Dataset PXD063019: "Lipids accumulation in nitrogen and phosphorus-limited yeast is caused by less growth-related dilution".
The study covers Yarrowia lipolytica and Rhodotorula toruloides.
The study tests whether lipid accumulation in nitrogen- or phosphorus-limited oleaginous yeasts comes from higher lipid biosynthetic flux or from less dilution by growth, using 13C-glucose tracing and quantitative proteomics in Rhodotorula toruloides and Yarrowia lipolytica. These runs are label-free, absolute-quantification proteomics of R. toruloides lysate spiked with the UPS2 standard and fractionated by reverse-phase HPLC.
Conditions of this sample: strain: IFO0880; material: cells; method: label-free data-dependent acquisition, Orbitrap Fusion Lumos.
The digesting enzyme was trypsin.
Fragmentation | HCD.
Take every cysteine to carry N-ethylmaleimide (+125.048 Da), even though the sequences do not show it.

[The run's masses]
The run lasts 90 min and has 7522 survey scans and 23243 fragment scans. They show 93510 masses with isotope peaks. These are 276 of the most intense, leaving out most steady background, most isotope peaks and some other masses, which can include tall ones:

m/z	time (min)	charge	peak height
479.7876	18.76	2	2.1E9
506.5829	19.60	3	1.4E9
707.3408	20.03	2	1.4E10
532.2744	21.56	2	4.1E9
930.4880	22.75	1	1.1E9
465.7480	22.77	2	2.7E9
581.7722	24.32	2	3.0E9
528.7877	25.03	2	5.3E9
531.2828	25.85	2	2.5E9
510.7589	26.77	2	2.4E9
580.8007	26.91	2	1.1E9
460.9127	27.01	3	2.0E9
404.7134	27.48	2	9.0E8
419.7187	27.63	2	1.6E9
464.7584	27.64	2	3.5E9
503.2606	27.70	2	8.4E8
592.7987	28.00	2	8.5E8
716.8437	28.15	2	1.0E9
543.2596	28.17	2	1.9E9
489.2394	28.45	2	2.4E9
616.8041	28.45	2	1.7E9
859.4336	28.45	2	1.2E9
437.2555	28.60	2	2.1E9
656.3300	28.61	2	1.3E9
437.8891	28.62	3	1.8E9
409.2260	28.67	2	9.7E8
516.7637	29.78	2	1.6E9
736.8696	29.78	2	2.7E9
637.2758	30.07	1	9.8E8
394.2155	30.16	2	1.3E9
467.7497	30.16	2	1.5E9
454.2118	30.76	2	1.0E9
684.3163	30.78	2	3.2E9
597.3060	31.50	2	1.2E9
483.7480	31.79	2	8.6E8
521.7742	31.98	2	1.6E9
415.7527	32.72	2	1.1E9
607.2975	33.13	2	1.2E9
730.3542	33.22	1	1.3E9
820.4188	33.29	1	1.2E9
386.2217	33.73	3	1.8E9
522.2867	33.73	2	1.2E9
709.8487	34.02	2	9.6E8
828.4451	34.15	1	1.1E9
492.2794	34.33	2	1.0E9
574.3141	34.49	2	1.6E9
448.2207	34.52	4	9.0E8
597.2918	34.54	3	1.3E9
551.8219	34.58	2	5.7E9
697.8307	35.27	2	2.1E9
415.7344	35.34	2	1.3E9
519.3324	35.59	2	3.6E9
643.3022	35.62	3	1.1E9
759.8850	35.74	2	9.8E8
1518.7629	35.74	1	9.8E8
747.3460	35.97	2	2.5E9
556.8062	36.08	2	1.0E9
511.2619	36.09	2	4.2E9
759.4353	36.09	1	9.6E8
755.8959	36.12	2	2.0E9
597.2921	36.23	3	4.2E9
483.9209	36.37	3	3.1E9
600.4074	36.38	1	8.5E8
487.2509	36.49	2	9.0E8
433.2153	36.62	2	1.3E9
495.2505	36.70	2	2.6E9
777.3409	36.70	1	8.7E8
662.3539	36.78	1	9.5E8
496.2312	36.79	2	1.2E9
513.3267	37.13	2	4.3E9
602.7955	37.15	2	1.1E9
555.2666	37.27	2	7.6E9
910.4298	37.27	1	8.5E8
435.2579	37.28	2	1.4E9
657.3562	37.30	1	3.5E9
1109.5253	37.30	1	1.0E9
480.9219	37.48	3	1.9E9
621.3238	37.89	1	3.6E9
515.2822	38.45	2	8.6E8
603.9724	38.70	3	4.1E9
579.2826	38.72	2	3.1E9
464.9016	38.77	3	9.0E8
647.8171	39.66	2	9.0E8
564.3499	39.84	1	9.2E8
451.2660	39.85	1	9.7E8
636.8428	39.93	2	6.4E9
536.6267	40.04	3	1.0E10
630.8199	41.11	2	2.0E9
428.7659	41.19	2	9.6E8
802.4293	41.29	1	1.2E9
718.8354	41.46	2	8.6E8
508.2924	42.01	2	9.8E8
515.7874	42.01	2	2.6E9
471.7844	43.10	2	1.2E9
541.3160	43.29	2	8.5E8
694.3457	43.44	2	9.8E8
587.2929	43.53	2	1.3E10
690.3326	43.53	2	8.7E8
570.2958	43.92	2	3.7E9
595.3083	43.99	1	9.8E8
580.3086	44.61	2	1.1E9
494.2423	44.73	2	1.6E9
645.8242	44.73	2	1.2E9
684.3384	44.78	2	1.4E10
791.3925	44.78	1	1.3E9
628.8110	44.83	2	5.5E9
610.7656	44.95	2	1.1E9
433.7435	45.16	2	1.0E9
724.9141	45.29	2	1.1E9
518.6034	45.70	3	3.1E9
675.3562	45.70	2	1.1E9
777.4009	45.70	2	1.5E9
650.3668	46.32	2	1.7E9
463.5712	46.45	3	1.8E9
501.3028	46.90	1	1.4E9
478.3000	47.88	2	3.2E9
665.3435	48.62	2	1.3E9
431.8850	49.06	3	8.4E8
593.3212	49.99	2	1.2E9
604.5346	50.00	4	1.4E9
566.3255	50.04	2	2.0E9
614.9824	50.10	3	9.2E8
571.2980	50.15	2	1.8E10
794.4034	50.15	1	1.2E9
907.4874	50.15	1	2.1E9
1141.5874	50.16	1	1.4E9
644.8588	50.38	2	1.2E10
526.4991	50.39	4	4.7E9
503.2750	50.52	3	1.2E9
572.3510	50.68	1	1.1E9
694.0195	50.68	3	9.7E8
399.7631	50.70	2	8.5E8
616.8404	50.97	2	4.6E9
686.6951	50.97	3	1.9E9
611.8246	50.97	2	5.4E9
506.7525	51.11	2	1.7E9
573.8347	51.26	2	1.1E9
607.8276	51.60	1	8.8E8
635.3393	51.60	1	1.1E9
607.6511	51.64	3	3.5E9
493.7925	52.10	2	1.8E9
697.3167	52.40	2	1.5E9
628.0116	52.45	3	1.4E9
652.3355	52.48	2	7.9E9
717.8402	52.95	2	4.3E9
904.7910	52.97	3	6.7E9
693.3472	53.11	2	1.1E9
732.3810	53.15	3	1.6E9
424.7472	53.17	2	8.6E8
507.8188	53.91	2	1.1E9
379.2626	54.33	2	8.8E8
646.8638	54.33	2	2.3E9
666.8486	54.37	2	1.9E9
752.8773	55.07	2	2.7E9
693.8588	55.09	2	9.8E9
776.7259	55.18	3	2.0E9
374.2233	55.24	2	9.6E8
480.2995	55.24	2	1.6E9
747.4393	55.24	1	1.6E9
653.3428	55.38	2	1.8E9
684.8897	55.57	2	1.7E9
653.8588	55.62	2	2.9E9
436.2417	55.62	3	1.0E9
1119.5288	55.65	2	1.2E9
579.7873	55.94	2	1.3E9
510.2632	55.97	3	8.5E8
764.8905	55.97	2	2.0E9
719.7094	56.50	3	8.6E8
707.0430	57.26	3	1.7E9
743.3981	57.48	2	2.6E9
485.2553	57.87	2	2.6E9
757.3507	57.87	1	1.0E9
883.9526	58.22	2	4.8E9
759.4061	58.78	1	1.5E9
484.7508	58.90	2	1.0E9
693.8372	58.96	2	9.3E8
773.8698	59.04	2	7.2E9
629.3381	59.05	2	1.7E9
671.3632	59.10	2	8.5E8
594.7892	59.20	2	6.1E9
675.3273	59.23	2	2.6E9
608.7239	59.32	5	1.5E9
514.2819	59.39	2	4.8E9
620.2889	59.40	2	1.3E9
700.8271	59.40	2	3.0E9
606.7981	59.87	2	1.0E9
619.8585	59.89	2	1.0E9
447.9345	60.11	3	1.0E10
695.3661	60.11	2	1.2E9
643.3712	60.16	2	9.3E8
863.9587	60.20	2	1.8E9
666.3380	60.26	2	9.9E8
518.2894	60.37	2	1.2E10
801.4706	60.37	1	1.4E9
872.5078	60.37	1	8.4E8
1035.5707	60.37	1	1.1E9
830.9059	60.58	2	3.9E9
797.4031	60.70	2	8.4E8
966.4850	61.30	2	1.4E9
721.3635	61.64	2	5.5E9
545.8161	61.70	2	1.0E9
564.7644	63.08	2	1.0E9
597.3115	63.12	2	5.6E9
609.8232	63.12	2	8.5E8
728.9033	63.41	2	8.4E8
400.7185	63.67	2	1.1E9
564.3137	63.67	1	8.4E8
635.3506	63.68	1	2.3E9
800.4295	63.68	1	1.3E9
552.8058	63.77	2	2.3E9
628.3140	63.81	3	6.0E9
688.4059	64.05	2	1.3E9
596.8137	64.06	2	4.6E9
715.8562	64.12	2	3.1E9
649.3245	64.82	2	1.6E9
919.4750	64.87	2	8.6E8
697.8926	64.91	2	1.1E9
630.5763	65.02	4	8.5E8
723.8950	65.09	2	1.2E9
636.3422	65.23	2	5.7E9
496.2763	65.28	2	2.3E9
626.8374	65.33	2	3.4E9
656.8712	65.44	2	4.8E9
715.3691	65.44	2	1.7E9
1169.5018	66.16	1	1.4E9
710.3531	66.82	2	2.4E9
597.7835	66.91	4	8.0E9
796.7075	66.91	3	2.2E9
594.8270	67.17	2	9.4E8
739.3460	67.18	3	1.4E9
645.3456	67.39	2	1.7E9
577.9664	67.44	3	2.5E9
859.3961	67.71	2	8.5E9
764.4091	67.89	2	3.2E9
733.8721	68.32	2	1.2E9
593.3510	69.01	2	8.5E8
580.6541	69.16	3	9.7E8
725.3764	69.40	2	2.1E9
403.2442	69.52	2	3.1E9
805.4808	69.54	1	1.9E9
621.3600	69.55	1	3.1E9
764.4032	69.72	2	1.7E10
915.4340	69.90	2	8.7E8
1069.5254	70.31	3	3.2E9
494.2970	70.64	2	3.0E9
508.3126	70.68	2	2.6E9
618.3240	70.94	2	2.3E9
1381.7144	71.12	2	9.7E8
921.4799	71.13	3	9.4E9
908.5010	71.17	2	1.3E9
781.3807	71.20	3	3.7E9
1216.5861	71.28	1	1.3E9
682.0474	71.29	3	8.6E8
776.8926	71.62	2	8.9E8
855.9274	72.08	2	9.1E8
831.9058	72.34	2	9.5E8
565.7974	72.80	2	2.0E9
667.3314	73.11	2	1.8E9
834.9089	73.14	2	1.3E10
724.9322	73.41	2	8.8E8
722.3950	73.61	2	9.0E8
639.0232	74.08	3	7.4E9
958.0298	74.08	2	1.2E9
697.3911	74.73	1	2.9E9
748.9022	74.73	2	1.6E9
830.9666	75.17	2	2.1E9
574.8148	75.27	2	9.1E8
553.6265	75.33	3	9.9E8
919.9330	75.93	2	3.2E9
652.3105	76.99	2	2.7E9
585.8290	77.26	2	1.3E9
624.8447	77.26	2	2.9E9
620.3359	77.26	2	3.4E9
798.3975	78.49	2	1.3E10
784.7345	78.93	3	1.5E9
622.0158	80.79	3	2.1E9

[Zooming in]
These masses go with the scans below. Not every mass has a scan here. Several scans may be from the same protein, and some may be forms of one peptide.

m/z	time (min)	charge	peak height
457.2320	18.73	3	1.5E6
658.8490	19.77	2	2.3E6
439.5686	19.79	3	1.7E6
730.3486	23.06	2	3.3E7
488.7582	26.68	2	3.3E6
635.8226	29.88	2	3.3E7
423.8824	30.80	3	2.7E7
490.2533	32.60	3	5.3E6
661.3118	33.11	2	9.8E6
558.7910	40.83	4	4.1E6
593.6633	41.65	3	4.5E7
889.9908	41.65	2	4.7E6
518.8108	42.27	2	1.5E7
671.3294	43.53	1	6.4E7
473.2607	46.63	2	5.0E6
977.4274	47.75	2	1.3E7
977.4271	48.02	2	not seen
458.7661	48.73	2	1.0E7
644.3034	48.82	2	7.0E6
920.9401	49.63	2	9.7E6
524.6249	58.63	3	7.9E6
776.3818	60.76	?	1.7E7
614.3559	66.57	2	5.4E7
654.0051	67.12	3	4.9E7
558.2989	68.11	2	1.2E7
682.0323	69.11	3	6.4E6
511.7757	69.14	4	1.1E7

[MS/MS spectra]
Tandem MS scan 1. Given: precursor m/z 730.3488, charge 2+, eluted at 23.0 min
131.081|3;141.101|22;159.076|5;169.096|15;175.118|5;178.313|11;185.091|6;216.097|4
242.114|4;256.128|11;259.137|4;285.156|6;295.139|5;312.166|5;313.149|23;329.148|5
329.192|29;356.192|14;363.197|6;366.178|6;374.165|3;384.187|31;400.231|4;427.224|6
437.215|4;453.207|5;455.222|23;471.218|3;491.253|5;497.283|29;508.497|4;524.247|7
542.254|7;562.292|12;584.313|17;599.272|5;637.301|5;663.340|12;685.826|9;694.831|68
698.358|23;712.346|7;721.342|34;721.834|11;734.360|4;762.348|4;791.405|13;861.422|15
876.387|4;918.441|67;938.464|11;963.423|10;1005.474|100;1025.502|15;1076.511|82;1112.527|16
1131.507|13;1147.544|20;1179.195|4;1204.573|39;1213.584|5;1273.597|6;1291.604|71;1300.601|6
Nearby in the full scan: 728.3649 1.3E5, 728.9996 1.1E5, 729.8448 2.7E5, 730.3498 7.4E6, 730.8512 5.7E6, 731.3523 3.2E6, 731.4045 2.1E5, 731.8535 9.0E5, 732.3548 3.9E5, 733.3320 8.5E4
Peak annotations: 175.12 (y1 +R), 329.19 (y3 +PG), 400.23 (y4 +A), 497.28 (y5 +P), 584.31 (y6 +S), 698.36 (y7 +N), 861.42 (y8 +Y), 918.44 (y9 +G), 1005.47 (y10 +S), 1076.51 (y11 +A), 1147.54 (y12 +A), 1204.57 (y13 +G), 1291.60 (y14 +S), 694.83 (y15^2 +P), 169.10 (b2 +AP), 256.13 (b3 +S), 313.15 (b4 +G), 384.19 (b5 +A), 455.22 (b6 +A), 542.25 (b7 +S), 599.27 (b8 +G), 762.35 (b9 +Y), 876.39 (b10 +N), 963.42 (b11 +S), 1131.51 (b13 +PA), 312.17 (y3-NH3), 1273.60 (y14-H2O), 637.30 (y14-H2O^2), 685.83 (y15-H2O^2), 295.14 (b4-H2O), 366.18 (b5-H2O), 437.22 (b6-H2O), 524.25 (b7-H2O), 141.10 (a2), 285.16 (a4), 356.19 (a5), 721.34 (precursor-H2O^2), 721.83 (precursor-NH3^2), 131.08 (internal-AS-CO), 159.08 (internal-AS), 185.09 (internal-PS), 216.10 (internal-SGA), 242.11 (internal-PSG), 471.22 (internal-PSGAAS)
Match: APSGAASGYNSPAPGR (prob. 99%)
From: DNA 3'-5' helicase (FGENESH: predicted gene_2.356, A0A0K3CDU2)

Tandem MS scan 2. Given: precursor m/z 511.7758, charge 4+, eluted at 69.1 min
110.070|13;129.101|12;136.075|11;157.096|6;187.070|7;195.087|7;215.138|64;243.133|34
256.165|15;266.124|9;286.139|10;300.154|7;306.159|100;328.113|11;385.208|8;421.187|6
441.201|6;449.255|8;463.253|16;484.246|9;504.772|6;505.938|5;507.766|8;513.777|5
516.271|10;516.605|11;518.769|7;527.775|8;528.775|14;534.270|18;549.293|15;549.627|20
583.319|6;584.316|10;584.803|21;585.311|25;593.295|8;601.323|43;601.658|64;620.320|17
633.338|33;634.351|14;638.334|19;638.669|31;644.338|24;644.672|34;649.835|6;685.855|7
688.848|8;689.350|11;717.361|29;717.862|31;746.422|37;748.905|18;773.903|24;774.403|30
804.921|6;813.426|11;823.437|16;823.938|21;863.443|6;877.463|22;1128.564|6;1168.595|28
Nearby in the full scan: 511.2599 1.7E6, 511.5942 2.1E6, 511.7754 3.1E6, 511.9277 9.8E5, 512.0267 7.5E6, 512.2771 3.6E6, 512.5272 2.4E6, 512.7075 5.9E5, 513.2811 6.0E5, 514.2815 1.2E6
Peak annotations: 306.16 (y2 +MR), 421.19 (y3 +D), 534.27 (y4 +L), 633.34 (y5 +V), 746.42 (y6 +L), 877.46 (y7 +M), 507.77 (y8^2 +H), 1168.60 (y10 +PG), 584.80 (y10^2), 620.32 (y11^2 +A), 688.85 (y12^2 +H), 717.36 (y13^2 +G), 773.90 (y14^2 +L), 516.27 (y14^3), 823.44 (y15^2 +V), 549.29 (y15^3), 601.32 (y17^3 +GV), 644.34 (y18^3 +E), 243.13 (b2 +IE), 300.15 (b3 +G), 584.32 (b12^2), 649.84 (b13^2 +M), 215.14 (a2), 129.10 (internal-GV-CO), 157.10 (internal-GV), 187.07 (internal-EG), 195.09 (internal-GH), 256.17 (internal-GVV), 266.12 (internal-GHA), 286.14 (internal-EGV), 385.21 (internal-EGVV), 110.07 (imm H), 516.61 (y14^3 M+1), 549.63 (y15^3 M+1), 601.66 (y17^3 M+1), 644.67 (y18^3 M+1), 689.35 (y12^2 M+1), 717.86 (y13^2 M+1), 774.40 (y14^2 M+1), 823.94 (y15^2 M+1)
Match: IEGVVLGHAPGHMLVLDMR (prob. 99%)
From: BY PROTMAP: gi|472582012|gb|EMS19714.1| DUF1445 domain containing protein [Rhodosporidium toruloides NP11] gi|647394397|emb|CDR35626.1| RHTO0S01e03554g1_1 [Rhodosporidium toruloides] (FGENESH: predicted gene_10.202, A0A0K3CIL3)

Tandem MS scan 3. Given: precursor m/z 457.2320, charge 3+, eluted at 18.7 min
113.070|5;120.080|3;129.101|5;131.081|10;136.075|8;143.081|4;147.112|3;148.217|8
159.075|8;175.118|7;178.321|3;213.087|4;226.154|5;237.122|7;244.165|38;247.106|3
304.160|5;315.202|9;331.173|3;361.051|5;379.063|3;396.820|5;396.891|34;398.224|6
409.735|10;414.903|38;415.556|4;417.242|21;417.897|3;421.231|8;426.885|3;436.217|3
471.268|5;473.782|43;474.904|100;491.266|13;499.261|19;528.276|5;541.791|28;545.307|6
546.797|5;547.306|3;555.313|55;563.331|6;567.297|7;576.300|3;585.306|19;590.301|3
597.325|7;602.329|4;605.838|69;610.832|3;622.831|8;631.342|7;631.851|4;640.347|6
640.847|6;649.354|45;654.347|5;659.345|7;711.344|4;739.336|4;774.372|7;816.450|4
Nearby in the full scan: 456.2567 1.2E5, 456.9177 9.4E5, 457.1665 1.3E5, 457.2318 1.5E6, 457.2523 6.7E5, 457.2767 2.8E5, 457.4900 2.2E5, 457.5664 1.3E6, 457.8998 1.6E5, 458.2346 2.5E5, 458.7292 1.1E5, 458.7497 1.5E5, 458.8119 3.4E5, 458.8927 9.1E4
Peak annotations: 175.12 (y1 +R), 304.16 (y2 +E), 417.24 (y3 +L), 545.31 (y4 +Q), 602.33 (y5 +G), 659.35 (y6 +G), 774.37 (y7 +D), 436.22 (y8^2 +P), 331.17 (b3 +SSR), 499.26 (b5 +PA), 711.34 (b7 +PD), 528.28 (y4-NH3), 585.31 (y5-NH3), 471.27 (a5)
Match: SSRPAPDGGQLER (prob. 90%)
From: FGENESH: predicted gene_1.417 protein (FGENESH: predicted gene_1.417, A0A0K3CBN7)

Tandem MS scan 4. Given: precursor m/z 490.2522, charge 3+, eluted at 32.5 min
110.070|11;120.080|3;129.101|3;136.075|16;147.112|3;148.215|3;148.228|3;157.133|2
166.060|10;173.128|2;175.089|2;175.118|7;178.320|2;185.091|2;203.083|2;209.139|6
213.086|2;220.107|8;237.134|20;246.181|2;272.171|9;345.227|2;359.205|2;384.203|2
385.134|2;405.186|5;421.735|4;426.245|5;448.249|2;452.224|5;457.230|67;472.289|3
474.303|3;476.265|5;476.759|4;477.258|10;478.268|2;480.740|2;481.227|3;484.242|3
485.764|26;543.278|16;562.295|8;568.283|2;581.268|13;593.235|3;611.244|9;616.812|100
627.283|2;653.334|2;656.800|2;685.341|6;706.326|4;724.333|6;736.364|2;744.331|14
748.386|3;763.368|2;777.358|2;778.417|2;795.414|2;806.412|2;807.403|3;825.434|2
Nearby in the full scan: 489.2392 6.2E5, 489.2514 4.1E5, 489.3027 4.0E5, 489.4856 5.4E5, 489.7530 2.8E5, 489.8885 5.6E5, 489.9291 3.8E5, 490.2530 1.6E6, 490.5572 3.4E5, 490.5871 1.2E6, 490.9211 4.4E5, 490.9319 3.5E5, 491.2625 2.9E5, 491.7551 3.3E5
Peak annotations: 175.12 (y1 +R), 426.25 (y4 +PPG), 421.74 (y7^2 +PYR), 485.76 (y8^2 +Q), 543.28 (y9^2 +D), 616.81 (y10^2 +F), 685.34 (y11^2 +H), 457.23 (y11^3), 237.13 (b2 +VH), 384.20 (b3 +F), 627.28 (b5 +DQ), 724.33 (b6 +P), 825.43 (y7-NH3), 706.33 (b6-H2O), 209.14 (a2), 110.07 (imm H), 120.08 (imm F), 136.08 (imm Y)
Match: VHFDQPYRPPGR (prob. 99%)
From: Proteophosphoglycan ppg4 (FGENESH: predicted gene_1.600, A0A0K3C508)

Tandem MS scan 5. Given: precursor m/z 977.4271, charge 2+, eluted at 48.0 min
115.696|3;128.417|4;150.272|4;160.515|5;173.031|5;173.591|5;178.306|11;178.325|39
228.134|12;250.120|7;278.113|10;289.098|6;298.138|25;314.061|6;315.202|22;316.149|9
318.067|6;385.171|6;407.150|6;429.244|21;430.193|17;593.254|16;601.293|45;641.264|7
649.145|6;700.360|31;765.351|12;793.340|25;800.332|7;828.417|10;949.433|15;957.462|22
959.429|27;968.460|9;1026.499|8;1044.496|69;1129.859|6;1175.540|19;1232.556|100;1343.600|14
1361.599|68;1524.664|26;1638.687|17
Peak annotations: 315.20 (y3 +PAK), 429.24 (y4 +N), 601.29 (y6 +GD), 700.36 (y7 +V), 828.42 (y8 +Q), 957.46 (y9 +E), 1044.50 (y10 +S), 1175.54 (y11 +M), 1232.56 (y12 +G), 1361.60 (y13 +E), 1524.66 (y14 +Y), 1638.69 (y15 +N), 316.15 (b3 +DSI), 430.19 (b4 +N), 593.25 (b5 +Y), 1343.60 (y13-H2O), 298.14 (b3-H2O), 228.13 (internal-IN), 250.12 (internal-NY-CO), 278.11 (internal-NY)
Match: DSINYEGMSEQVGDNPAK (prob. 99%)
From: BY PROTMAP: gi|472586996|gb|EMS24495.1| glucose inhibited division protein A [Rhodosporidium toruloides NP11] gi|647394819|emb|CDR36053.1| RHTO0S01e13168g1_1 [Rhodosporidium toruloides] (FGENESH: predicted gene_2.322, A0A0K3C9J3)

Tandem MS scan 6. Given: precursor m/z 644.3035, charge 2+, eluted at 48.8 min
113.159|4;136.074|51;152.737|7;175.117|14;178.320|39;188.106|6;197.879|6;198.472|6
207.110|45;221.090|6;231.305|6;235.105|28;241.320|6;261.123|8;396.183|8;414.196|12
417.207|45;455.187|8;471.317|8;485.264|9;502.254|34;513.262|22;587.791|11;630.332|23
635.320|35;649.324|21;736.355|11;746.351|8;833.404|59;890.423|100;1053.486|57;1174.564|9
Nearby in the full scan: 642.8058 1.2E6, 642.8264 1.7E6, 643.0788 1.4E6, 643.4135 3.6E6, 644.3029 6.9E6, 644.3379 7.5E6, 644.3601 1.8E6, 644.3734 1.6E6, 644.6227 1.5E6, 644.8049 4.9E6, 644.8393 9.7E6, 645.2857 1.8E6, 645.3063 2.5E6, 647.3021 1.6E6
Peak annotations: 175.12 (y1 +R), 502.25 (y4 +PTE), 649.32 (y5 +F), 736.36 (y6 +S), 833.40 (y7 +P), 417.21 (y7^2), 890.42 (y8 +G), 1053.49 (y9 +Y), 235.11 (b2 +AY), 455.19 (b4 +YG), 207.11 (a2), 221.09 (internal-YG), 136.07 (imm Y)
Match: AYYGPSFPTER (prob. 99%)
From: Calcipressin-domain containing protein (AAT19DRAFT_10109, A0A2S9ZZT6)

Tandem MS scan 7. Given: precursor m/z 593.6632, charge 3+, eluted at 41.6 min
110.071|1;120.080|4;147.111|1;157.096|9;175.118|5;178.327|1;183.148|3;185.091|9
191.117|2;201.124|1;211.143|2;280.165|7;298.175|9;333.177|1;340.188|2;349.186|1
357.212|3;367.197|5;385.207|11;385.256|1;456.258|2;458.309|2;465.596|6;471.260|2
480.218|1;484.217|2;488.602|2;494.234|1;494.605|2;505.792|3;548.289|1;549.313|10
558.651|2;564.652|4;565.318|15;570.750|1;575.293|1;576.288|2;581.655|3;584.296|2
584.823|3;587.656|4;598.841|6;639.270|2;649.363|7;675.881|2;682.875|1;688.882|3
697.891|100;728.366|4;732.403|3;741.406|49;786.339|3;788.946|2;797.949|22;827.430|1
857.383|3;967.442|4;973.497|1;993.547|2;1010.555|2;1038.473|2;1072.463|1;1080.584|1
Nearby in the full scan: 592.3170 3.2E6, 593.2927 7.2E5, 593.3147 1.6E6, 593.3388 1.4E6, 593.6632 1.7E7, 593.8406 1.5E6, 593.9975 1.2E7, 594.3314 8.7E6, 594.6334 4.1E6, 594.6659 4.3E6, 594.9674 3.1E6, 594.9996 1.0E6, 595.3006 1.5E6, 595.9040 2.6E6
Peak annotations: 175.12 (y1 +R), 385.26 (y3 +PI), 505.79 (y9^2), 598.84 (y11^2 +VS), 649.36 (y12^2 +T), 697.89 (y13^2 +P), 741.41 (y14^2 +S), 494.61 (y14^3), 797.95 (y15^2 +L), 564.65 (y16^3 +P), 185.09 (b2 +SP), 298.18 (b3 +L), 385.21 (b4 +S), 993.55 (y9-NH3), 1080.58 (y10-NH3), 688.88 (y13-H2O^2), 732.40 (y14-H2O^2), 788.95 (y15-H2O^2), 280.17 (b3-H2O), 367.20 (b4-H2O), 157.10 (a2), 357.21 (a4), 587.66 (precursor-H2O^3), 183.15 (internal-PL-CO), 201.12 (internal-LS), 211.14 (internal-PL)
Match: SPLSPTVSPTSPSRPIR (prob. 99%)
From: BY PROTMAP: gi|472583074|gb|EMS20728.1| chromosome segregation protein, BIR1 [Rhodosporidium toruloides NP11] (FGENESH: predicted gene_6.527, A0A0K3CDD0)

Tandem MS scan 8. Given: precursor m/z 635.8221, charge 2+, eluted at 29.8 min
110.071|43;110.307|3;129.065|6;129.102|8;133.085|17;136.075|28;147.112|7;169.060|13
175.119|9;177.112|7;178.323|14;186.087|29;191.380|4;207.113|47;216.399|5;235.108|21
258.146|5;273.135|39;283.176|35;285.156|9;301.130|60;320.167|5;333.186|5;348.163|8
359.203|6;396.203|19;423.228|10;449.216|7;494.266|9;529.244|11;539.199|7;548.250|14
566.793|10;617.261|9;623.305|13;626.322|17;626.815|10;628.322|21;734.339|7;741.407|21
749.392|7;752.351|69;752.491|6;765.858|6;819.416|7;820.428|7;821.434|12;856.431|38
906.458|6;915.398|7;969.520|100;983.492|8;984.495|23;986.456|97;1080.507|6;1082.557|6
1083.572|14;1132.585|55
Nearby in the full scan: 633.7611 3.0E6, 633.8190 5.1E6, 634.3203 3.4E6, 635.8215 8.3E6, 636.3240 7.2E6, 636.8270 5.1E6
Peak annotations: 175.12 (y1 +R), 333.19 (y3 +AS), 628.32 (y6 +SAH), 741.41 (y7 +I), 856.43 (y8 +D), 969.52 (y9 +L), 1132.59 (y10 +Y), 566.79 (y10^2), 301.13 (b2 +HY), 529.24 (b4 +LD), 396.20 (b3-H2O), 273.14 (a2), 626.32 (precursor-H2O^2), 626.82 (precursor-NH3^2), 110.07 (imm H), 136.08 (imm Y)
Match: HYLDISAHASR via the M+1 peak (prob. 99%)
From: NADPH--cytochrome P450 reductase (AAT19DRAFT_13286, A0A2T0AE44)

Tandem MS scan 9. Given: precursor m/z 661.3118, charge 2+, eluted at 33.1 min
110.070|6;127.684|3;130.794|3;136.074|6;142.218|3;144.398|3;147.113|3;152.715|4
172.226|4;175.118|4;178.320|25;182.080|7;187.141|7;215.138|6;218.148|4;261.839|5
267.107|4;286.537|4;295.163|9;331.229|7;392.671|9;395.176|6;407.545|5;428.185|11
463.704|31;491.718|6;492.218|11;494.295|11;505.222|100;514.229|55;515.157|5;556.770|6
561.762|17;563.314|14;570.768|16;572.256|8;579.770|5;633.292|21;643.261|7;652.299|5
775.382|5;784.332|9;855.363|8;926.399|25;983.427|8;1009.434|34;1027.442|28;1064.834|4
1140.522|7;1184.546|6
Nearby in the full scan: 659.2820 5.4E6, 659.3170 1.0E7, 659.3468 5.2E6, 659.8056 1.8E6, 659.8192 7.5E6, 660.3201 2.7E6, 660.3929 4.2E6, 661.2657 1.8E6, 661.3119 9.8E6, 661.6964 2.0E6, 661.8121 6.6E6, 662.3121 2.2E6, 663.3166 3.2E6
Peak annotations: 182.08 (y1 +Y), 295.16 (y2 +I), 1184.55 (y10), 572.26 (b4), 784.33 (b6 +PD), 392.67 (b6^2), 855.36 (b7 +A), 428.19 (b7^2), 926.40 (b8 +A), 463.70 (b8^2), 1027.44 (b9 +T), 514.23 (b9^2), 1140.52 (b10 +I), 570.77 (b10^2), 1009.43 (b9-H2O), 505.22 (b9-H2O^2), 561.76 (b10-H2O^2), 652.30 (precursor-H2O^2), 187.14 (internal-TI-CO), 215.14 (internal-TI), 110.07 (imm H), 136.07 (imm Y)
Match: HYRDPDAATIY (prob. 99%)
From: Uncharacterized protein (FGENESH: predicted gene_9.223, A0A0K3CP98)

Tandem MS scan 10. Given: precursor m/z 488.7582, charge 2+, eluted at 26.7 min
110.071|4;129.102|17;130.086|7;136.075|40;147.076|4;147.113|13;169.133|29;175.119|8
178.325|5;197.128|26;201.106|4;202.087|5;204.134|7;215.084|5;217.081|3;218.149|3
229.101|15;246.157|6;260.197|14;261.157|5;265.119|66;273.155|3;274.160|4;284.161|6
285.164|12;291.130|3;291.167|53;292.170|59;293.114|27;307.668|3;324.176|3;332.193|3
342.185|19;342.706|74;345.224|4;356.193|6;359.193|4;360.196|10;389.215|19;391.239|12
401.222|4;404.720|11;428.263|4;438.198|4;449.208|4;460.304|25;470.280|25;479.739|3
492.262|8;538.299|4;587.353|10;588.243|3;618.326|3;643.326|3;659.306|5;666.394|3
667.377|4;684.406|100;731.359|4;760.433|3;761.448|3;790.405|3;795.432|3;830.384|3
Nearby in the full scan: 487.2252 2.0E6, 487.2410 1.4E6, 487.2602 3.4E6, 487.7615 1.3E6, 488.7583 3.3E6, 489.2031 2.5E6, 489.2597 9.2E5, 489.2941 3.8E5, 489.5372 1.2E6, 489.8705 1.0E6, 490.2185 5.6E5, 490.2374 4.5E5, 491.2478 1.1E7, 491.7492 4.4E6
Peak annotations: 147.11 (y1 +K), 261.16 (y2 +N), 332.19 (y3 +A), 389.22 (y4 +G), 587.35 (y6 +VV), 684.41 (y7 +P), 342.71 (y7^2), 293.11 (b2 +YE), 129.10 (y1-H2O), 130.09 (y1-NH3), 667.38 (y7-NH3), 795.43 (y8-H2O), 265.12 (a2), 169.13 (internal-PV-CO), 197.13 (internal-PV), 538.30 (internal-PVVGAN), 136.08 (imm Y)
Match: YEPVVGANK (prob. 99%)
From: NADPH--cytochrome P450 reductase (AAT19DRAFT_13286, A0A2T0AE44)

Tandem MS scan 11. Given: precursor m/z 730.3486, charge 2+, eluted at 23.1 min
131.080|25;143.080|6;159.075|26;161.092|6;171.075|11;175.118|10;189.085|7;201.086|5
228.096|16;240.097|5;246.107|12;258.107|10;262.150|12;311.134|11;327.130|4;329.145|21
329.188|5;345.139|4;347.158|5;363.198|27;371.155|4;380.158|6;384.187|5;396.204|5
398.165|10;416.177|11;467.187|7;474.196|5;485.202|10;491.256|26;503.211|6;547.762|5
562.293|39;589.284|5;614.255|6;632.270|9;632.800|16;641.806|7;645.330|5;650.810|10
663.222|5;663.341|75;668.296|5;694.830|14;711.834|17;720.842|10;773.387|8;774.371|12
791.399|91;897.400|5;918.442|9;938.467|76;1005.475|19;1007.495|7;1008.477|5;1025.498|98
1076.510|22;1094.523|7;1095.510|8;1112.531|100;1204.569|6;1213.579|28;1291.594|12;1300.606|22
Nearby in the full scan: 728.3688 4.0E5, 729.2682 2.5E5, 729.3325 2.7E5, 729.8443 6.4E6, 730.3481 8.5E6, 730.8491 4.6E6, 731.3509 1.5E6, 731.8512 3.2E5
The same precursor as scan 1 and at about the same time. Shared peaks include that scan's y1, y3, y9, y10, y11, y13, y14 and y15^2.
Peak annotations: 175.12 (y1 +R), 329.19 (y3 +PG), 918.44 (y9), 1005.48 (y10 +S), 1076.51 (y11 +A), 1204.57 (y13 +GA), 1291.59 (y14 +S), 694.83 (y15^2 +P), 384.19 (b5)
Match: APSGAASGYNSPAPGR (prob. 90%)
From: DNA 3'-5' helicase (FGENESH: predicted gene_2.356, A0A0K3CDU2)

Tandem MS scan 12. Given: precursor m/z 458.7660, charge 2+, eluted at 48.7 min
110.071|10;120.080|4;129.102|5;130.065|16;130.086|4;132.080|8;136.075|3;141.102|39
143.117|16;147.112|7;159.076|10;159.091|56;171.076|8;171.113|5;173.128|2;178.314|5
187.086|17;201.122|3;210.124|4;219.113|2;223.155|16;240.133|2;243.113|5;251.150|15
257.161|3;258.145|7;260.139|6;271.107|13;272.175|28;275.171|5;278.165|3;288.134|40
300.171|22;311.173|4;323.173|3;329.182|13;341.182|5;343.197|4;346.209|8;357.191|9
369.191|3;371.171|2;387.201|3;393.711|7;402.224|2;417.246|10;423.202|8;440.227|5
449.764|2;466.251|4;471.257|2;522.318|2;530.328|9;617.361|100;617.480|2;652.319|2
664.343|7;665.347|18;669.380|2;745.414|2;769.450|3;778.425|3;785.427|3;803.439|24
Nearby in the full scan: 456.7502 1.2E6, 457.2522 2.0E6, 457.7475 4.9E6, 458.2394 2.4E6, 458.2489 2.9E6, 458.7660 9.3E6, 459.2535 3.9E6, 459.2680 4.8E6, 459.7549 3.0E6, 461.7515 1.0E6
Peak annotations: 147.11 (y1 +K), 275.17 (y2 +Q), 346.21 (y3 +A), 417.25 (y4 +A), 530.33 (y5 +L), 617.36 (y6 +S), 803.44 (y7 +W), 402.22 (y7^2), 300.17 (b2 +LW), 387.20 (b3 +S), 129.10 (y1-H2O), 130.09 (y1-NH3), 257.16 (y2-H2O), 258.15 (y2-NH3), 329.18 (y3-NH3), 785.43 (y7-H2O), 393.71 (y7-NH3^2), 369.19 (b3-H2O), 272.18 (a2), 449.76 (precursor-H2O^2), 173.13 (internal-SL-CO), 201.12 (internal-SL), 343.20 (internal-SLAA), 159.09 (imm W)
Match: LWSLAAQK (prob. 75%); LWSIAAQK (prob. 20%)
Leucine and isoleucine cannot be told apart here.
From: Uncharacterized protein (FGENESH: predicted gene_9.223, A0A0K3CP98)

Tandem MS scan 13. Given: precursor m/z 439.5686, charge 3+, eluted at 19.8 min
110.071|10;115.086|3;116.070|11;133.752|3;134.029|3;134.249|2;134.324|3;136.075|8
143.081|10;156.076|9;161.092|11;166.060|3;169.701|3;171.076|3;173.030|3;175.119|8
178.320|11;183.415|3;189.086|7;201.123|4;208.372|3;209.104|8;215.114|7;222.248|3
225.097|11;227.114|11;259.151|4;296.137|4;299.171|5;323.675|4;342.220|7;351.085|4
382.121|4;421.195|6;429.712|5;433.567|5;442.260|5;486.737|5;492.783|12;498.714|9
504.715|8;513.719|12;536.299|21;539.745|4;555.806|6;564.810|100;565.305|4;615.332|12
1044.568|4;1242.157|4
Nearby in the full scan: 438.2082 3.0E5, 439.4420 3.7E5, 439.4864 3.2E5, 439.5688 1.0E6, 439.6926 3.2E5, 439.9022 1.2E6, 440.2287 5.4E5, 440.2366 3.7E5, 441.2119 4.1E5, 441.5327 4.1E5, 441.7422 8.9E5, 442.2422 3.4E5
Peak annotations: 175.12 (y1 +R), 442.26 (y8^2), 492.78 (y9^2 +T), 536.30 (y10^2 +S), 564.81 (y11^2 +G), 615.33 (y12^2 +T), 189.09 (b2 +ST), 555.81 (y11-H2O^2), 171.08 (b2-H2O), 161.09 (a2), 433.57 (precursor-H2O^3), 201.12 (internal-SL)
Match: STGSTASLSRPPR (prob. 98%)
From: RHTO0S03e06502g1_1 (RHTO0S_03e06502g, A0A061AU30)

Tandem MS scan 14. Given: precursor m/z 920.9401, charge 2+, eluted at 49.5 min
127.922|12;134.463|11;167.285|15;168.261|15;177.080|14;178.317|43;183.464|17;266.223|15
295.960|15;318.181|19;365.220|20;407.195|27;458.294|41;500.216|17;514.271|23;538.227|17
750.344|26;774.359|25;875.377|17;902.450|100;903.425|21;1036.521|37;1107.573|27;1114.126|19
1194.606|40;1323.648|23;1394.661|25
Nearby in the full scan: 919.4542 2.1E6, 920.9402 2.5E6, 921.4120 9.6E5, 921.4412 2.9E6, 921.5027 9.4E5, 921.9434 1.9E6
Peak annotations: 458.29 (y4), 1036.52 (y10), 1107.57 (y11 +A), 1194.61 (y12 +S), 1323.65 (y13 +E), 1394.66 (y14 +A), 500.22 (b7-H2O)
Match: FGGGGAAESASTSATMPTLK (prob. 90%)
From: DNA 3'-5' helicase (FGENESH: predicted gene_2.356, A0A0K3CDU2)

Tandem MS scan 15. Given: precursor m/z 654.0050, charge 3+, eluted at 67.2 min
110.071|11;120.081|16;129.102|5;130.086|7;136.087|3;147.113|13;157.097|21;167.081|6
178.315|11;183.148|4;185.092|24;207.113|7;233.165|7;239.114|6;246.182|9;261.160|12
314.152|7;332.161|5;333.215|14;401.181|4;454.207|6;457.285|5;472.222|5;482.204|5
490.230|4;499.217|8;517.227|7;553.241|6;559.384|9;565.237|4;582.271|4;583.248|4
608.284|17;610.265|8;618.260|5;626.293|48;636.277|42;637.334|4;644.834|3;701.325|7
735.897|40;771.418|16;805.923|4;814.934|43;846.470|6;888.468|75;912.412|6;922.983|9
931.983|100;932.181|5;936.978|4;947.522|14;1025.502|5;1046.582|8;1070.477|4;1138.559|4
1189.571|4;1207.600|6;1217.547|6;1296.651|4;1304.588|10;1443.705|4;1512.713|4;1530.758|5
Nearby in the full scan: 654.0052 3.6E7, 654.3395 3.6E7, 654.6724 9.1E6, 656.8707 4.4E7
Peak annotations: 147.11 (y1 +K), 246.18 (y2 +V), 333.22 (y3 +S), 559.38 (y5 +LL), 735.90 (y13^2), 814.93 (y15^2 +SA), 888.47 (y16^2 +F), 931.98 (y17^2 +S), 185.09 (b2 +PS), 332.16 (b3 +F), 490.23 (b5 +SA), 771.42 (b8 +PAL), 701.33 (b13^2), 129.10 (y1-H2O), 130.09 (y1-NH3), 805.92 (y15-H2O^2), 922.98 (y17-H2O^2), 167.08 (b2-H2O), 314.15 (b3-H2O), 401.18 (b4-H2O), 472.22 (b5-H2O), 157.10 (a2), 120.08 (imm F)
Match: PSFSAPALREDDDLLSVK (prob. 99%)
From: ATP-dependent RNA helicase (FGENESH: predicted gene_13.221, A0A0K3CPZ5)

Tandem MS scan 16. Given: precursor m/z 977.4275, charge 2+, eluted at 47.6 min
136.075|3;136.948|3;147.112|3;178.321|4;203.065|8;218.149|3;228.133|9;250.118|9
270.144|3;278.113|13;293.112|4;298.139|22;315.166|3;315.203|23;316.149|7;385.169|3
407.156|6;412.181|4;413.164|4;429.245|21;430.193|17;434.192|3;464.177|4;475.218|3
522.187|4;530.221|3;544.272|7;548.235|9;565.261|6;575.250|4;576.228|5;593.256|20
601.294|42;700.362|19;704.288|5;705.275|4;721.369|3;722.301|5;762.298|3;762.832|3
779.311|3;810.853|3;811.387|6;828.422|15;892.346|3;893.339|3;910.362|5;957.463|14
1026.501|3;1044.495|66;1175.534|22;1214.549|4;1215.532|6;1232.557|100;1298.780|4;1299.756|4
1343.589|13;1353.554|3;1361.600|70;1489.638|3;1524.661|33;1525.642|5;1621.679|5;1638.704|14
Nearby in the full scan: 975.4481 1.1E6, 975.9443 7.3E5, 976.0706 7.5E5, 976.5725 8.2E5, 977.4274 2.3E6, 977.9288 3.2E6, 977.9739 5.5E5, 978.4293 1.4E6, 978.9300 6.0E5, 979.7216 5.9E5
Same precursor as scan 5 and at about the same time. Shared peaks include that scan's y8, y9, y10, y11, y12, y13, y14 and y15.
Peak annotations: 147.11 (y1 +K), 218.15 (y2 +A), 315.20 (y3 +P), 429.25 (y4 +N), 544.27 (y5 +D), 601.29 (y6 +G), 700.36 (y7 +V), 828.42 (y8 +Q), 957.46 (y9 +E), 1044.50 (y10 +S), 1175.53 (y11 +M), 1232.56 (y12 +G), 1361.60 (y13 +E), 1524.66 (y14 +Y), 762.83 (y14^2), 1638.70 (y15 +N), 203.07 (b2 +DS), 316.15 (b3 +I), 430.19 (b4 +N), 593.26 (b5 +Y), 722.30 (b6 +E), 910.36 (b8 +GM), 1353.55 (b12), 811.39 (y8-NH3), 1214.55 (y12-H2O), 1215.53 (y12-NH3), 1343.59 (y13-H2O), 1621.68 (y15-NH3), 810.85 (y15-H2O^2), 298.14 (b3-H2O), 412.18 (b4-H2O), 413.16 (b4-NH3), 575.25 (b5-H2O), 576.23 (b5-NH3), 704.29 (b6-H2O), 705.28 (b6-NH3), 762.30 (b7-NH3), 892.35 (b8-H2O), 893.34 (b8-NH3), 565.26 (a5), 228.13 (internal-IN), 250.12 (internal-NY-CO), 278.11 (internal-NY), 293.11 (internal-YE), 315.17 (internal-SIN), 407.16 (internal-NYE), 464.18 (internal-NYEG), 136.08 (imm Y)
Match: DSINYEGMSEQVGDNPAK (prob. 99%)
From: BY PROTMAP: gi|472586996|gb|EMS24495.1| glucose inhibited division protein A [Rhodosporidium toruloides NP11] gi|647394819|emb|CDR36053.1| RHTO0S01e13168g1_1 [Rhodosporidium toruloides] (FGENESH: predicted gene_2.322, A0A0K3C9J3)

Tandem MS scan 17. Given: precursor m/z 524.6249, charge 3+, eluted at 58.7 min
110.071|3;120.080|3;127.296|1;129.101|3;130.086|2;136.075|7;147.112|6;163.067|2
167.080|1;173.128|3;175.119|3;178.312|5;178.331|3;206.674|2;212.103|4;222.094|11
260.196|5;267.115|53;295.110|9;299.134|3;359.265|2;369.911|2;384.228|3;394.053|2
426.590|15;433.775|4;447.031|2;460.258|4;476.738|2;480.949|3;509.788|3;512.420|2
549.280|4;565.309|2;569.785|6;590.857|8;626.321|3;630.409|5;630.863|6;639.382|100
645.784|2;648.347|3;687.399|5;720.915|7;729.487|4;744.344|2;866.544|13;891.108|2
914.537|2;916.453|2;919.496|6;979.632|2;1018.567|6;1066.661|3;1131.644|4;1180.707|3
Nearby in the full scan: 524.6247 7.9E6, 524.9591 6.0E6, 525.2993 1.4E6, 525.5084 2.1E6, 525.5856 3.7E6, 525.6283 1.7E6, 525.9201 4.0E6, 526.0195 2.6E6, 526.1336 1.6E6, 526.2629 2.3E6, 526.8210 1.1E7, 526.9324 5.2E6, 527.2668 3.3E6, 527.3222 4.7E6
Peak annotations: 147.11 (y1 +K), 260.20 (y2 +L), 359.27 (y3 +V), 729.49 (y7), 866.54 (y8 +H), 433.78 (y8^2), 979.63 (y9 +I), 1066.66 (y10 +S), 1180.71 (y11 +N), 590.86 (y11^2), 639.38 (y12^2 +P), 426.59 (y12^3), 720.92 (y13^2 +Y), 295.11 (b2 +MY), 129.10 (y1-H2O), 130.09 (y1-NH3), 630.86 (y12-NH3^2), 267.12 (a2), 212.10 (internal-PN), 299.13 (internal-PNS), 549.28 (internal-PNSIH), 648.35 (internal-PNSIHV), 110.07 (imm H), 136.08 (imm Y)
Match: MYPNSIHVTAVVLK (prob. 99%)
From: NADPH--cytochrome P450 reductase (AAT19DRAFT_13286, A0A2T0AE44)

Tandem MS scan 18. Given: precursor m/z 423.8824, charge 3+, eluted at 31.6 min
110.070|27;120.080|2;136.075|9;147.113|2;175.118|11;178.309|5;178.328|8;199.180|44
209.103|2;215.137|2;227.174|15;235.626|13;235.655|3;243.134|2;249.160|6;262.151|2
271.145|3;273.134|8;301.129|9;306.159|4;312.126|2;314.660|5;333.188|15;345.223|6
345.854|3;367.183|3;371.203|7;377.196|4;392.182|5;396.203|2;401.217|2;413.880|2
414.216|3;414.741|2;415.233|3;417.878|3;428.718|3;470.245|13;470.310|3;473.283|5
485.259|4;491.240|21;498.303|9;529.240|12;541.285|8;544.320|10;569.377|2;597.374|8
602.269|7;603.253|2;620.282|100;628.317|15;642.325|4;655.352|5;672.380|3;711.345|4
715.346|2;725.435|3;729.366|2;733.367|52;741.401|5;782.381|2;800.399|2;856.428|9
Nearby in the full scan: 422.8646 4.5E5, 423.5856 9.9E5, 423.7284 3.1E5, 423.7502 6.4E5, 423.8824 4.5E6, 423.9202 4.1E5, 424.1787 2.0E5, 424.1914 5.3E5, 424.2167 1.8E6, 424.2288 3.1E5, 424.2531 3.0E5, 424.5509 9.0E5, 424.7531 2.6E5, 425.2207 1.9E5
Peak annotations: 175.12 (y1 +R), 262.15 (y2 +S), 333.19 (y3 +A), 470.25 (y4 +H), 235.63 (y4^2), 541.29 (y5 +A), 271.15 (y5^2), 628.32 (y6 +S), 314.66 (y6^2), 741.40 (y7 +I), 371.20 (y7^2), 856.43 (y8 +D), 428.72 (y8^2), 485.26 (y9^2 +L), 301.13 (b2 +HY), 414.22 (b3 +L), 529.24 (b4 +D), 642.33 (b5 +I), 800.40 (b7 +SA), 396.20 (b3-H2O), 711.35 (b6-H2O), 782.38 (b7-H2O), 273.13 (a2), 417.88 (precursor-H2O^3), 392.18 (internal-YLD), 110.07 (imm H), 136.08 (imm Y)
Match: HYLDISAHASR (prob. 99%)
From: NADPH--cytochrome P450 reductase (AAT19DRAFT_13286, A0A2T0AE44)
Looks chimeric with: IREVVQAQGIR (3+), giving 345.22 (y3), 473.28 (y4), 498.30 (b4), 544.32 (y5), 597.37 (b5), 672.38 (y6), 725.44 (b6)

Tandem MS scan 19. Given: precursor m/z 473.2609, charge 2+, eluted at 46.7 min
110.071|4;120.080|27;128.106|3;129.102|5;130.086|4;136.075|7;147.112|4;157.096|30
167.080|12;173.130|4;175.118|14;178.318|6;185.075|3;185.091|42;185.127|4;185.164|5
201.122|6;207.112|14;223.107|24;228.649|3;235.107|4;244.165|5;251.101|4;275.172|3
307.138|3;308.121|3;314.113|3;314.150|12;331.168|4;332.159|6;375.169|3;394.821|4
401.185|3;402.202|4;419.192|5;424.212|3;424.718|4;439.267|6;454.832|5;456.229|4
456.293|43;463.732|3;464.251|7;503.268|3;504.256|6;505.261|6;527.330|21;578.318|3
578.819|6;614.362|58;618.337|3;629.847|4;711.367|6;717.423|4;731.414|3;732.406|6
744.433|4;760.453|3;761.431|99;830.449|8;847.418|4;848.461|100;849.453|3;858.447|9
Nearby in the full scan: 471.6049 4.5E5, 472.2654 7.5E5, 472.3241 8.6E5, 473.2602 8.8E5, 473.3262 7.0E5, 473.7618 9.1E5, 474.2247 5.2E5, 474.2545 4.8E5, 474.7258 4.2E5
Relative to scan 15, the neutral mass is about 1014.49 Da lighter. Shared peaks include scan 15's b2 and b3. Moved by the same mass, divided by the ion's charge: that scan's y13^2 to 228.65 (y4^2 here).
Peak annotations: 175.12 (y1 +R), 456.29 (y4 +PAL), 228.65 (y4^2), 527.33 (y5 +A), 614.36 (y6 +S), 761.43 (y7 +F), 848.46 (y8 +S), 185.09 (b2 +PS), 332.16 (b3 +F), 419.19 (b4 +S), 439.27 (y4-NH3), 830.45 (y8-H2O), 167.08 (b2-H2O), 314.15 (b3-H2O), 401.19 (b4-H2O), 157.10 (a2), 464.25 (precursor-H2O^2), 185.13 (internal-AL), 207.11 (internal-SF-CO), 235.11 (internal-SF), 120.08 (imm F)
Match: PSFSAPALR (prob. 99%)
From: ATP-dependent RNA helicase (FGENESH: predicted gene_13.221, A0A0K3CPZ5)

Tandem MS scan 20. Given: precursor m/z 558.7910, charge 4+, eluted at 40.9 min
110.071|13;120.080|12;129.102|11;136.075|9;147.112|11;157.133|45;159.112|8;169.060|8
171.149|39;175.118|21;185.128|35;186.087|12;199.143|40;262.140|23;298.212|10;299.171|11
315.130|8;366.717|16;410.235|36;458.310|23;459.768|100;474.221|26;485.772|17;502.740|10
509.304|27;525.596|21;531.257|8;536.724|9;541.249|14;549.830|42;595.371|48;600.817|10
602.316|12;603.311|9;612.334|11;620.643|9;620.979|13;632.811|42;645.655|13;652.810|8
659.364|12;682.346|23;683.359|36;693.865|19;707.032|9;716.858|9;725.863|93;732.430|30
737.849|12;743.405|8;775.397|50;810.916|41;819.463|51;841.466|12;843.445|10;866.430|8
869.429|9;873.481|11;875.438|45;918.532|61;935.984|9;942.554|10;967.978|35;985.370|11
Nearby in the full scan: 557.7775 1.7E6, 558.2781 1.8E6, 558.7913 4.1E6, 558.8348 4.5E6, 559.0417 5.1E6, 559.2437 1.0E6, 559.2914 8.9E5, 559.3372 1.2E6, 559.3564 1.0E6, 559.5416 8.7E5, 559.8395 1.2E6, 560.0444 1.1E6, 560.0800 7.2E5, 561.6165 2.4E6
Peak annotations: nothing assigned
Match: no peptide assigned

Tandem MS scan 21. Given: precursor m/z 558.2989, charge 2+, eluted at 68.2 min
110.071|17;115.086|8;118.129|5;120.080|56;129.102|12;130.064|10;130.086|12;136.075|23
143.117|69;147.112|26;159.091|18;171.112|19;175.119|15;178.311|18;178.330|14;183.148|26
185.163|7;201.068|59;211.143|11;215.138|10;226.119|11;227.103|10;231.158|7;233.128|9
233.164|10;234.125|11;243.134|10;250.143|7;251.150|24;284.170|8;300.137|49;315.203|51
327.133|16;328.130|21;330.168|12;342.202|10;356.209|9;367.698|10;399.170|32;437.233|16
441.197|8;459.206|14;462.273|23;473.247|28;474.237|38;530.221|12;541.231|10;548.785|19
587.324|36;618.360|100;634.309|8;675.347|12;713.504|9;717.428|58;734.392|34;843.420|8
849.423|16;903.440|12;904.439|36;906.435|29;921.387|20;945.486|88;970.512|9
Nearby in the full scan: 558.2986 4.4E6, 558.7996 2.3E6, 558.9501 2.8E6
Peak annotations: 147.11 (y1 +K), 315.20 (y3 +PA), 462.27 (y4 +F), 618.36 (y6 +GV), 717.43 (y7 +V), 945.49 (y8 +C), 473.25 (y8^2), 171.11 (b2 +GI), 399.17 (b3 +C), 129.10 (y1-H2O), 130.09 (y1-NH3), 143.12 (a2), 300.14 (internal-CV-CO), 328.13 (internal-CV), 120.08 (imm F)
Match: GICVGVFPAK (prob. 90%)
From: Uncharacterized protein (FGENESH: predicted gene_9.223, A0A0K3CP98)

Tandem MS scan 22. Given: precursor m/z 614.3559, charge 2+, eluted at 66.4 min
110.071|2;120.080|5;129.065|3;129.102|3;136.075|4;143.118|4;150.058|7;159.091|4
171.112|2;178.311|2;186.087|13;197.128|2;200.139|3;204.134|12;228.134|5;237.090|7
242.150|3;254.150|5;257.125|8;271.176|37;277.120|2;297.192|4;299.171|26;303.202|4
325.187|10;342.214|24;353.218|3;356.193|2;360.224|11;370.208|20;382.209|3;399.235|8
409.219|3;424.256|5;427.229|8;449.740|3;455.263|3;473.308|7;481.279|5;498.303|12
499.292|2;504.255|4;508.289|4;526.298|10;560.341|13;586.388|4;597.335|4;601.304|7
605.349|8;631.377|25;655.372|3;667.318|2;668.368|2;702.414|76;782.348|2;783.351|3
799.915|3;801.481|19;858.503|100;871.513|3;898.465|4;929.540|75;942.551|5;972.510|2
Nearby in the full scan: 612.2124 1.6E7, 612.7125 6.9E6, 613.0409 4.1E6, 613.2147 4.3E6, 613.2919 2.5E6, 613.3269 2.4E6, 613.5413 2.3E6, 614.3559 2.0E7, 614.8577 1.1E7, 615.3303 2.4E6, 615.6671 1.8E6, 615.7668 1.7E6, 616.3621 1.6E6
Peak annotations: 204.13 (y2 +GK), 303.20 (y3 +V), 360.22 (y4 +G), 473.31 (y5 +L), 560.34 (y6 +S), 631.38 (y7 +A), 702.41 (y8 +A), 801.48 (y9 +V), 858.50 (y10 +G), 929.54 (y11 +A), 129.07 (b2 +AG), 186.09 (b3 +G), 299.17 (b4 +L), 370.21 (b5 +A), 427.23 (b6 +G), 526.30 (b7 +V), 597.34 (b8 +A), 668.37 (b9 +A), 129.10 (y1-H2O), 342.21 (y4-H2O), 409.22 (b6-H2O), 508.29 (b7-H2O), 271.18 (a4), 399.24 (a6), 498.30 (a7), 605.35 (precursor-H2O^2), 143.12 (internal-GL-CO), 171.11 (internal-GL), 228.13 (internal-GGL), 242.15 (internal-GLA)
Match: AGGLAGVAASLGVGK (prob. 99%)
From: SWR1-complex protein 5 (AAT19DRAFT_15058, A0A2T0A9K7)

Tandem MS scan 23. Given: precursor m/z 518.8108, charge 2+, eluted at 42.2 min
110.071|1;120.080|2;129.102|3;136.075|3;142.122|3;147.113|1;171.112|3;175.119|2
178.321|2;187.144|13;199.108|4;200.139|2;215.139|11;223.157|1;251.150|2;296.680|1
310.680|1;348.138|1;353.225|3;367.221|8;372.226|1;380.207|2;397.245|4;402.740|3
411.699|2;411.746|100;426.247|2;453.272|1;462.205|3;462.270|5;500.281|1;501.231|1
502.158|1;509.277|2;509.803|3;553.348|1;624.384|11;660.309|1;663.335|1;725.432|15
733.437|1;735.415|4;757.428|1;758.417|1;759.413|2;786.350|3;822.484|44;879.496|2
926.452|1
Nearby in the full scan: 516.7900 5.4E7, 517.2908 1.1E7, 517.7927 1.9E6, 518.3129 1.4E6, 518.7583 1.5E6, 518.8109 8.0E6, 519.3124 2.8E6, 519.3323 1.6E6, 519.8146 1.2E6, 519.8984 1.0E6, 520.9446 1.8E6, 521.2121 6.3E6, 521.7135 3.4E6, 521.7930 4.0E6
Peak annotations: 397.25 (y4), 553.35 (y5 +R), 624.38 (y6 +A), 725.43 (y7 +T), 822.48 (y8 +P), 411.75 (y8^2), 462.27 (y9^2 +T), 215.14 (b2 +IT), 402.74 (y8-H2O^2), 187.14 (a2), 509.80 (precursor-H2O^2), 171.11 (internal-TP-CO), 199.11 (internal-TP), 426.25 (internal-PTAR)
Match: ITPTARPPLA (prob. 99%)
From: Calcipressin-domain containing protein (AAT19DRAFT_10109, A0A2S9ZZT6)

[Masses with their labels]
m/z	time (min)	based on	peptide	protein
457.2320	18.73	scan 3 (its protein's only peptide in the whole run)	SSRPAPDGGQLER	FGENESH: predicted gene_1.417 protein (A0A0K3CBN7) (rests on one peptide)
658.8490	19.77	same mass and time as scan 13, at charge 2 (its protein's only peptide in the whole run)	STGSTASLSRPPR	RHTO0S03e06502g1_1 (A0A061AU30) (rests on one peptide)
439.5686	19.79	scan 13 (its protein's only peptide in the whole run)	STGSTASLSRPPR	RHTO0S03e06502g1_1 (A0A061AU30) (rests on one peptide)
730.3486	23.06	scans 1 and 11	APSGAASGYNSPAPGR	DNA 3'-5' helicase (A0A0K3CDU2)
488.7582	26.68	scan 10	YEPVVGANK	NADPH--cytochrome P450 reductase (A0A2T0AE44)
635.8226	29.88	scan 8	HYLDISAHASR via the M+1 peak	NADPH--cytochrome P450 reductase (A0A2T0AE44)
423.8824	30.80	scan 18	HYLDISAHASR	NADPH--cytochrome P450 reductase (A0A2T0AE44)
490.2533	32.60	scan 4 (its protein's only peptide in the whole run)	VHFDQPYRPPGR	Proteophosphoglycan ppg4 (A0A0K3C508) (rests on one peptide)
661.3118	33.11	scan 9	HYRDPDAATIY	Uncharacterized protein (A0A0K3CP98)
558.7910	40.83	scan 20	unknown	-
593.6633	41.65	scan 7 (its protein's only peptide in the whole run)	SPLSPTVSPTSPSRPIR	BY PROTMAP: gi|472583074|gb|EMS20728.1| chromosome segregation protein, BIR1 [Rhodosporidium toruloides NP11] (A0A0K3CDD0) (rests on one peptide)
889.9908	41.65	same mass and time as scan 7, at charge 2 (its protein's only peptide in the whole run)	SPLSPTVSPTSPSRPIR	BY PROTMAP: gi|472583074|gb|EMS20728.1| chromosome segregation protein, BIR1 [Rhodosporidium toruloides NP11] (A0A0K3CDD0) (rests on one peptide)
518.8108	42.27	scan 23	ITPTARPPLA	Calcipressin-domain containing protein (A0A2S9ZZT6)
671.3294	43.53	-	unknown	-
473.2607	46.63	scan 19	PSFSAPALR	ATP-dependent RNA helicase (A0A0K3CPZ5)
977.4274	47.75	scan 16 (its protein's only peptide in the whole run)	DSINYEGMSEQVGDNPAK	BY PROTMAP: gi|472586996|gb|EMS24495.1| glucose inhibited division protein A [Rhodosporidium toruloides NP11] gi|647394819|emb|CDR36053.1| RHTO0S01e13168g1_1 [Rhodosporidium toruloides] (A0A0K3C9J3) (rests on one peptide)
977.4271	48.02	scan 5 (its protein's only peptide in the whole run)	DSINYEGMSEQVGDNPAK	BY PROTMAP: gi|472586996|gb|EMS24495.1| glucose inhibited division protein A [Rhodosporidium toruloides NP11] gi|647394819|emb|CDR36053.1| RHTO0S01e13168g1_1 [Rhodosporidium toruloides] (A0A0K3C9J3) (rests on one peptide)
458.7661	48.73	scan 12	LWSLAAQK (I or L uncertain)	Uncharacterized protein (A0A0K3CP98)
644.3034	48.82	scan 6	AYYGPSFPTER	Calcipressin-domain containing protein (A0A2S9ZZT6)
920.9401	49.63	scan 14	FGGGGAAESASTSATMPTLK	DNA 3'-5' helicase (A0A0K3CDU2)
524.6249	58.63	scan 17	MYPNSIHVTAVVLK	NADPH--cytochrome P450 reductase (A0A2T0AE44)
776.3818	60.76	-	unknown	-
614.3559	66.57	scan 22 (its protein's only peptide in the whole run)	AGGLAGVAASLGVGK	SWR1-complex protein 5 (A0A2T0A9K7) (rests on one peptide)
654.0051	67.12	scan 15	PSFSAPALREDDDLLSVK	ATP-dependent RNA helicase (A0A0K3CPZ5)
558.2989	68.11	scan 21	GICVGVFPAK	Uncharacterized protein (A0A0K3CP98)
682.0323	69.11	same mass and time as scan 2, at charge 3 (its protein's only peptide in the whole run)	IEGVVLGHAPGHMLVLDMR	BY PROTMAP: gi|472582012|gb|EMS19714.1| DUF1445 domain containing protein [Rhodosporidium toruloides NP11] gi|647394397|emb|CDR35626.1| RHTO0S01e03554g1_1 [Rhodosporidium toruloides] (A0A0K3CIL3) (rests on one peptide)
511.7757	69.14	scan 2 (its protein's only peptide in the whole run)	IEGVVLGHAPGHMLVLDMR	BY PROTMAP: gi|472582012|gb|EMS19714.1| DUF1445 domain containing protein [Rhodosporidium toruloides NP11] gi|647394397|emb|CDR35626.1| RHTO0S01e03554g1_1 [Rhodosporidium toruloides] (A0A0K3CIL3) (rests on one peptide)

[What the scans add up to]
- Scans 1, 11 and 14: 2 peptides of DNA 3'-5' helicase (FGENESH: predicted gene_2.356, A0A0K3CDU2). These scans cover residues 174-193 and 909-924 of its 1800 residues.
- Scans 6 and 23: 2 peptides of Calcipressin-domain containing protein (AAT19DRAFT_10109, A0A2S9ZZT6). These scans cover residues 25-35 and 259-268 of its 268 residues.
- Scans 8, 10, 17 and 18: 3 peptides of NADPH--cytochrome P450 reductase (AAT19DRAFT_13286, A0A2T0AE44). These scans cover residues 368-378 and 460-482 of its 739 residues.
- Scans 9, 12 and 21: 3 peptides of Uncharacterized protein (FGENESH: predicted gene_9.223, A0A0K3CP98). These scans cover residues 382-389, 641-651 and 750-759 of its 1291 residues.
- Scans 15 and 19: 2 peptides of ATP-dependent RNA helicase (FGENESH: predicted gene_13.221, A0A0K3CPZ5). These scans cover residues 703-720 of its 1021 residues.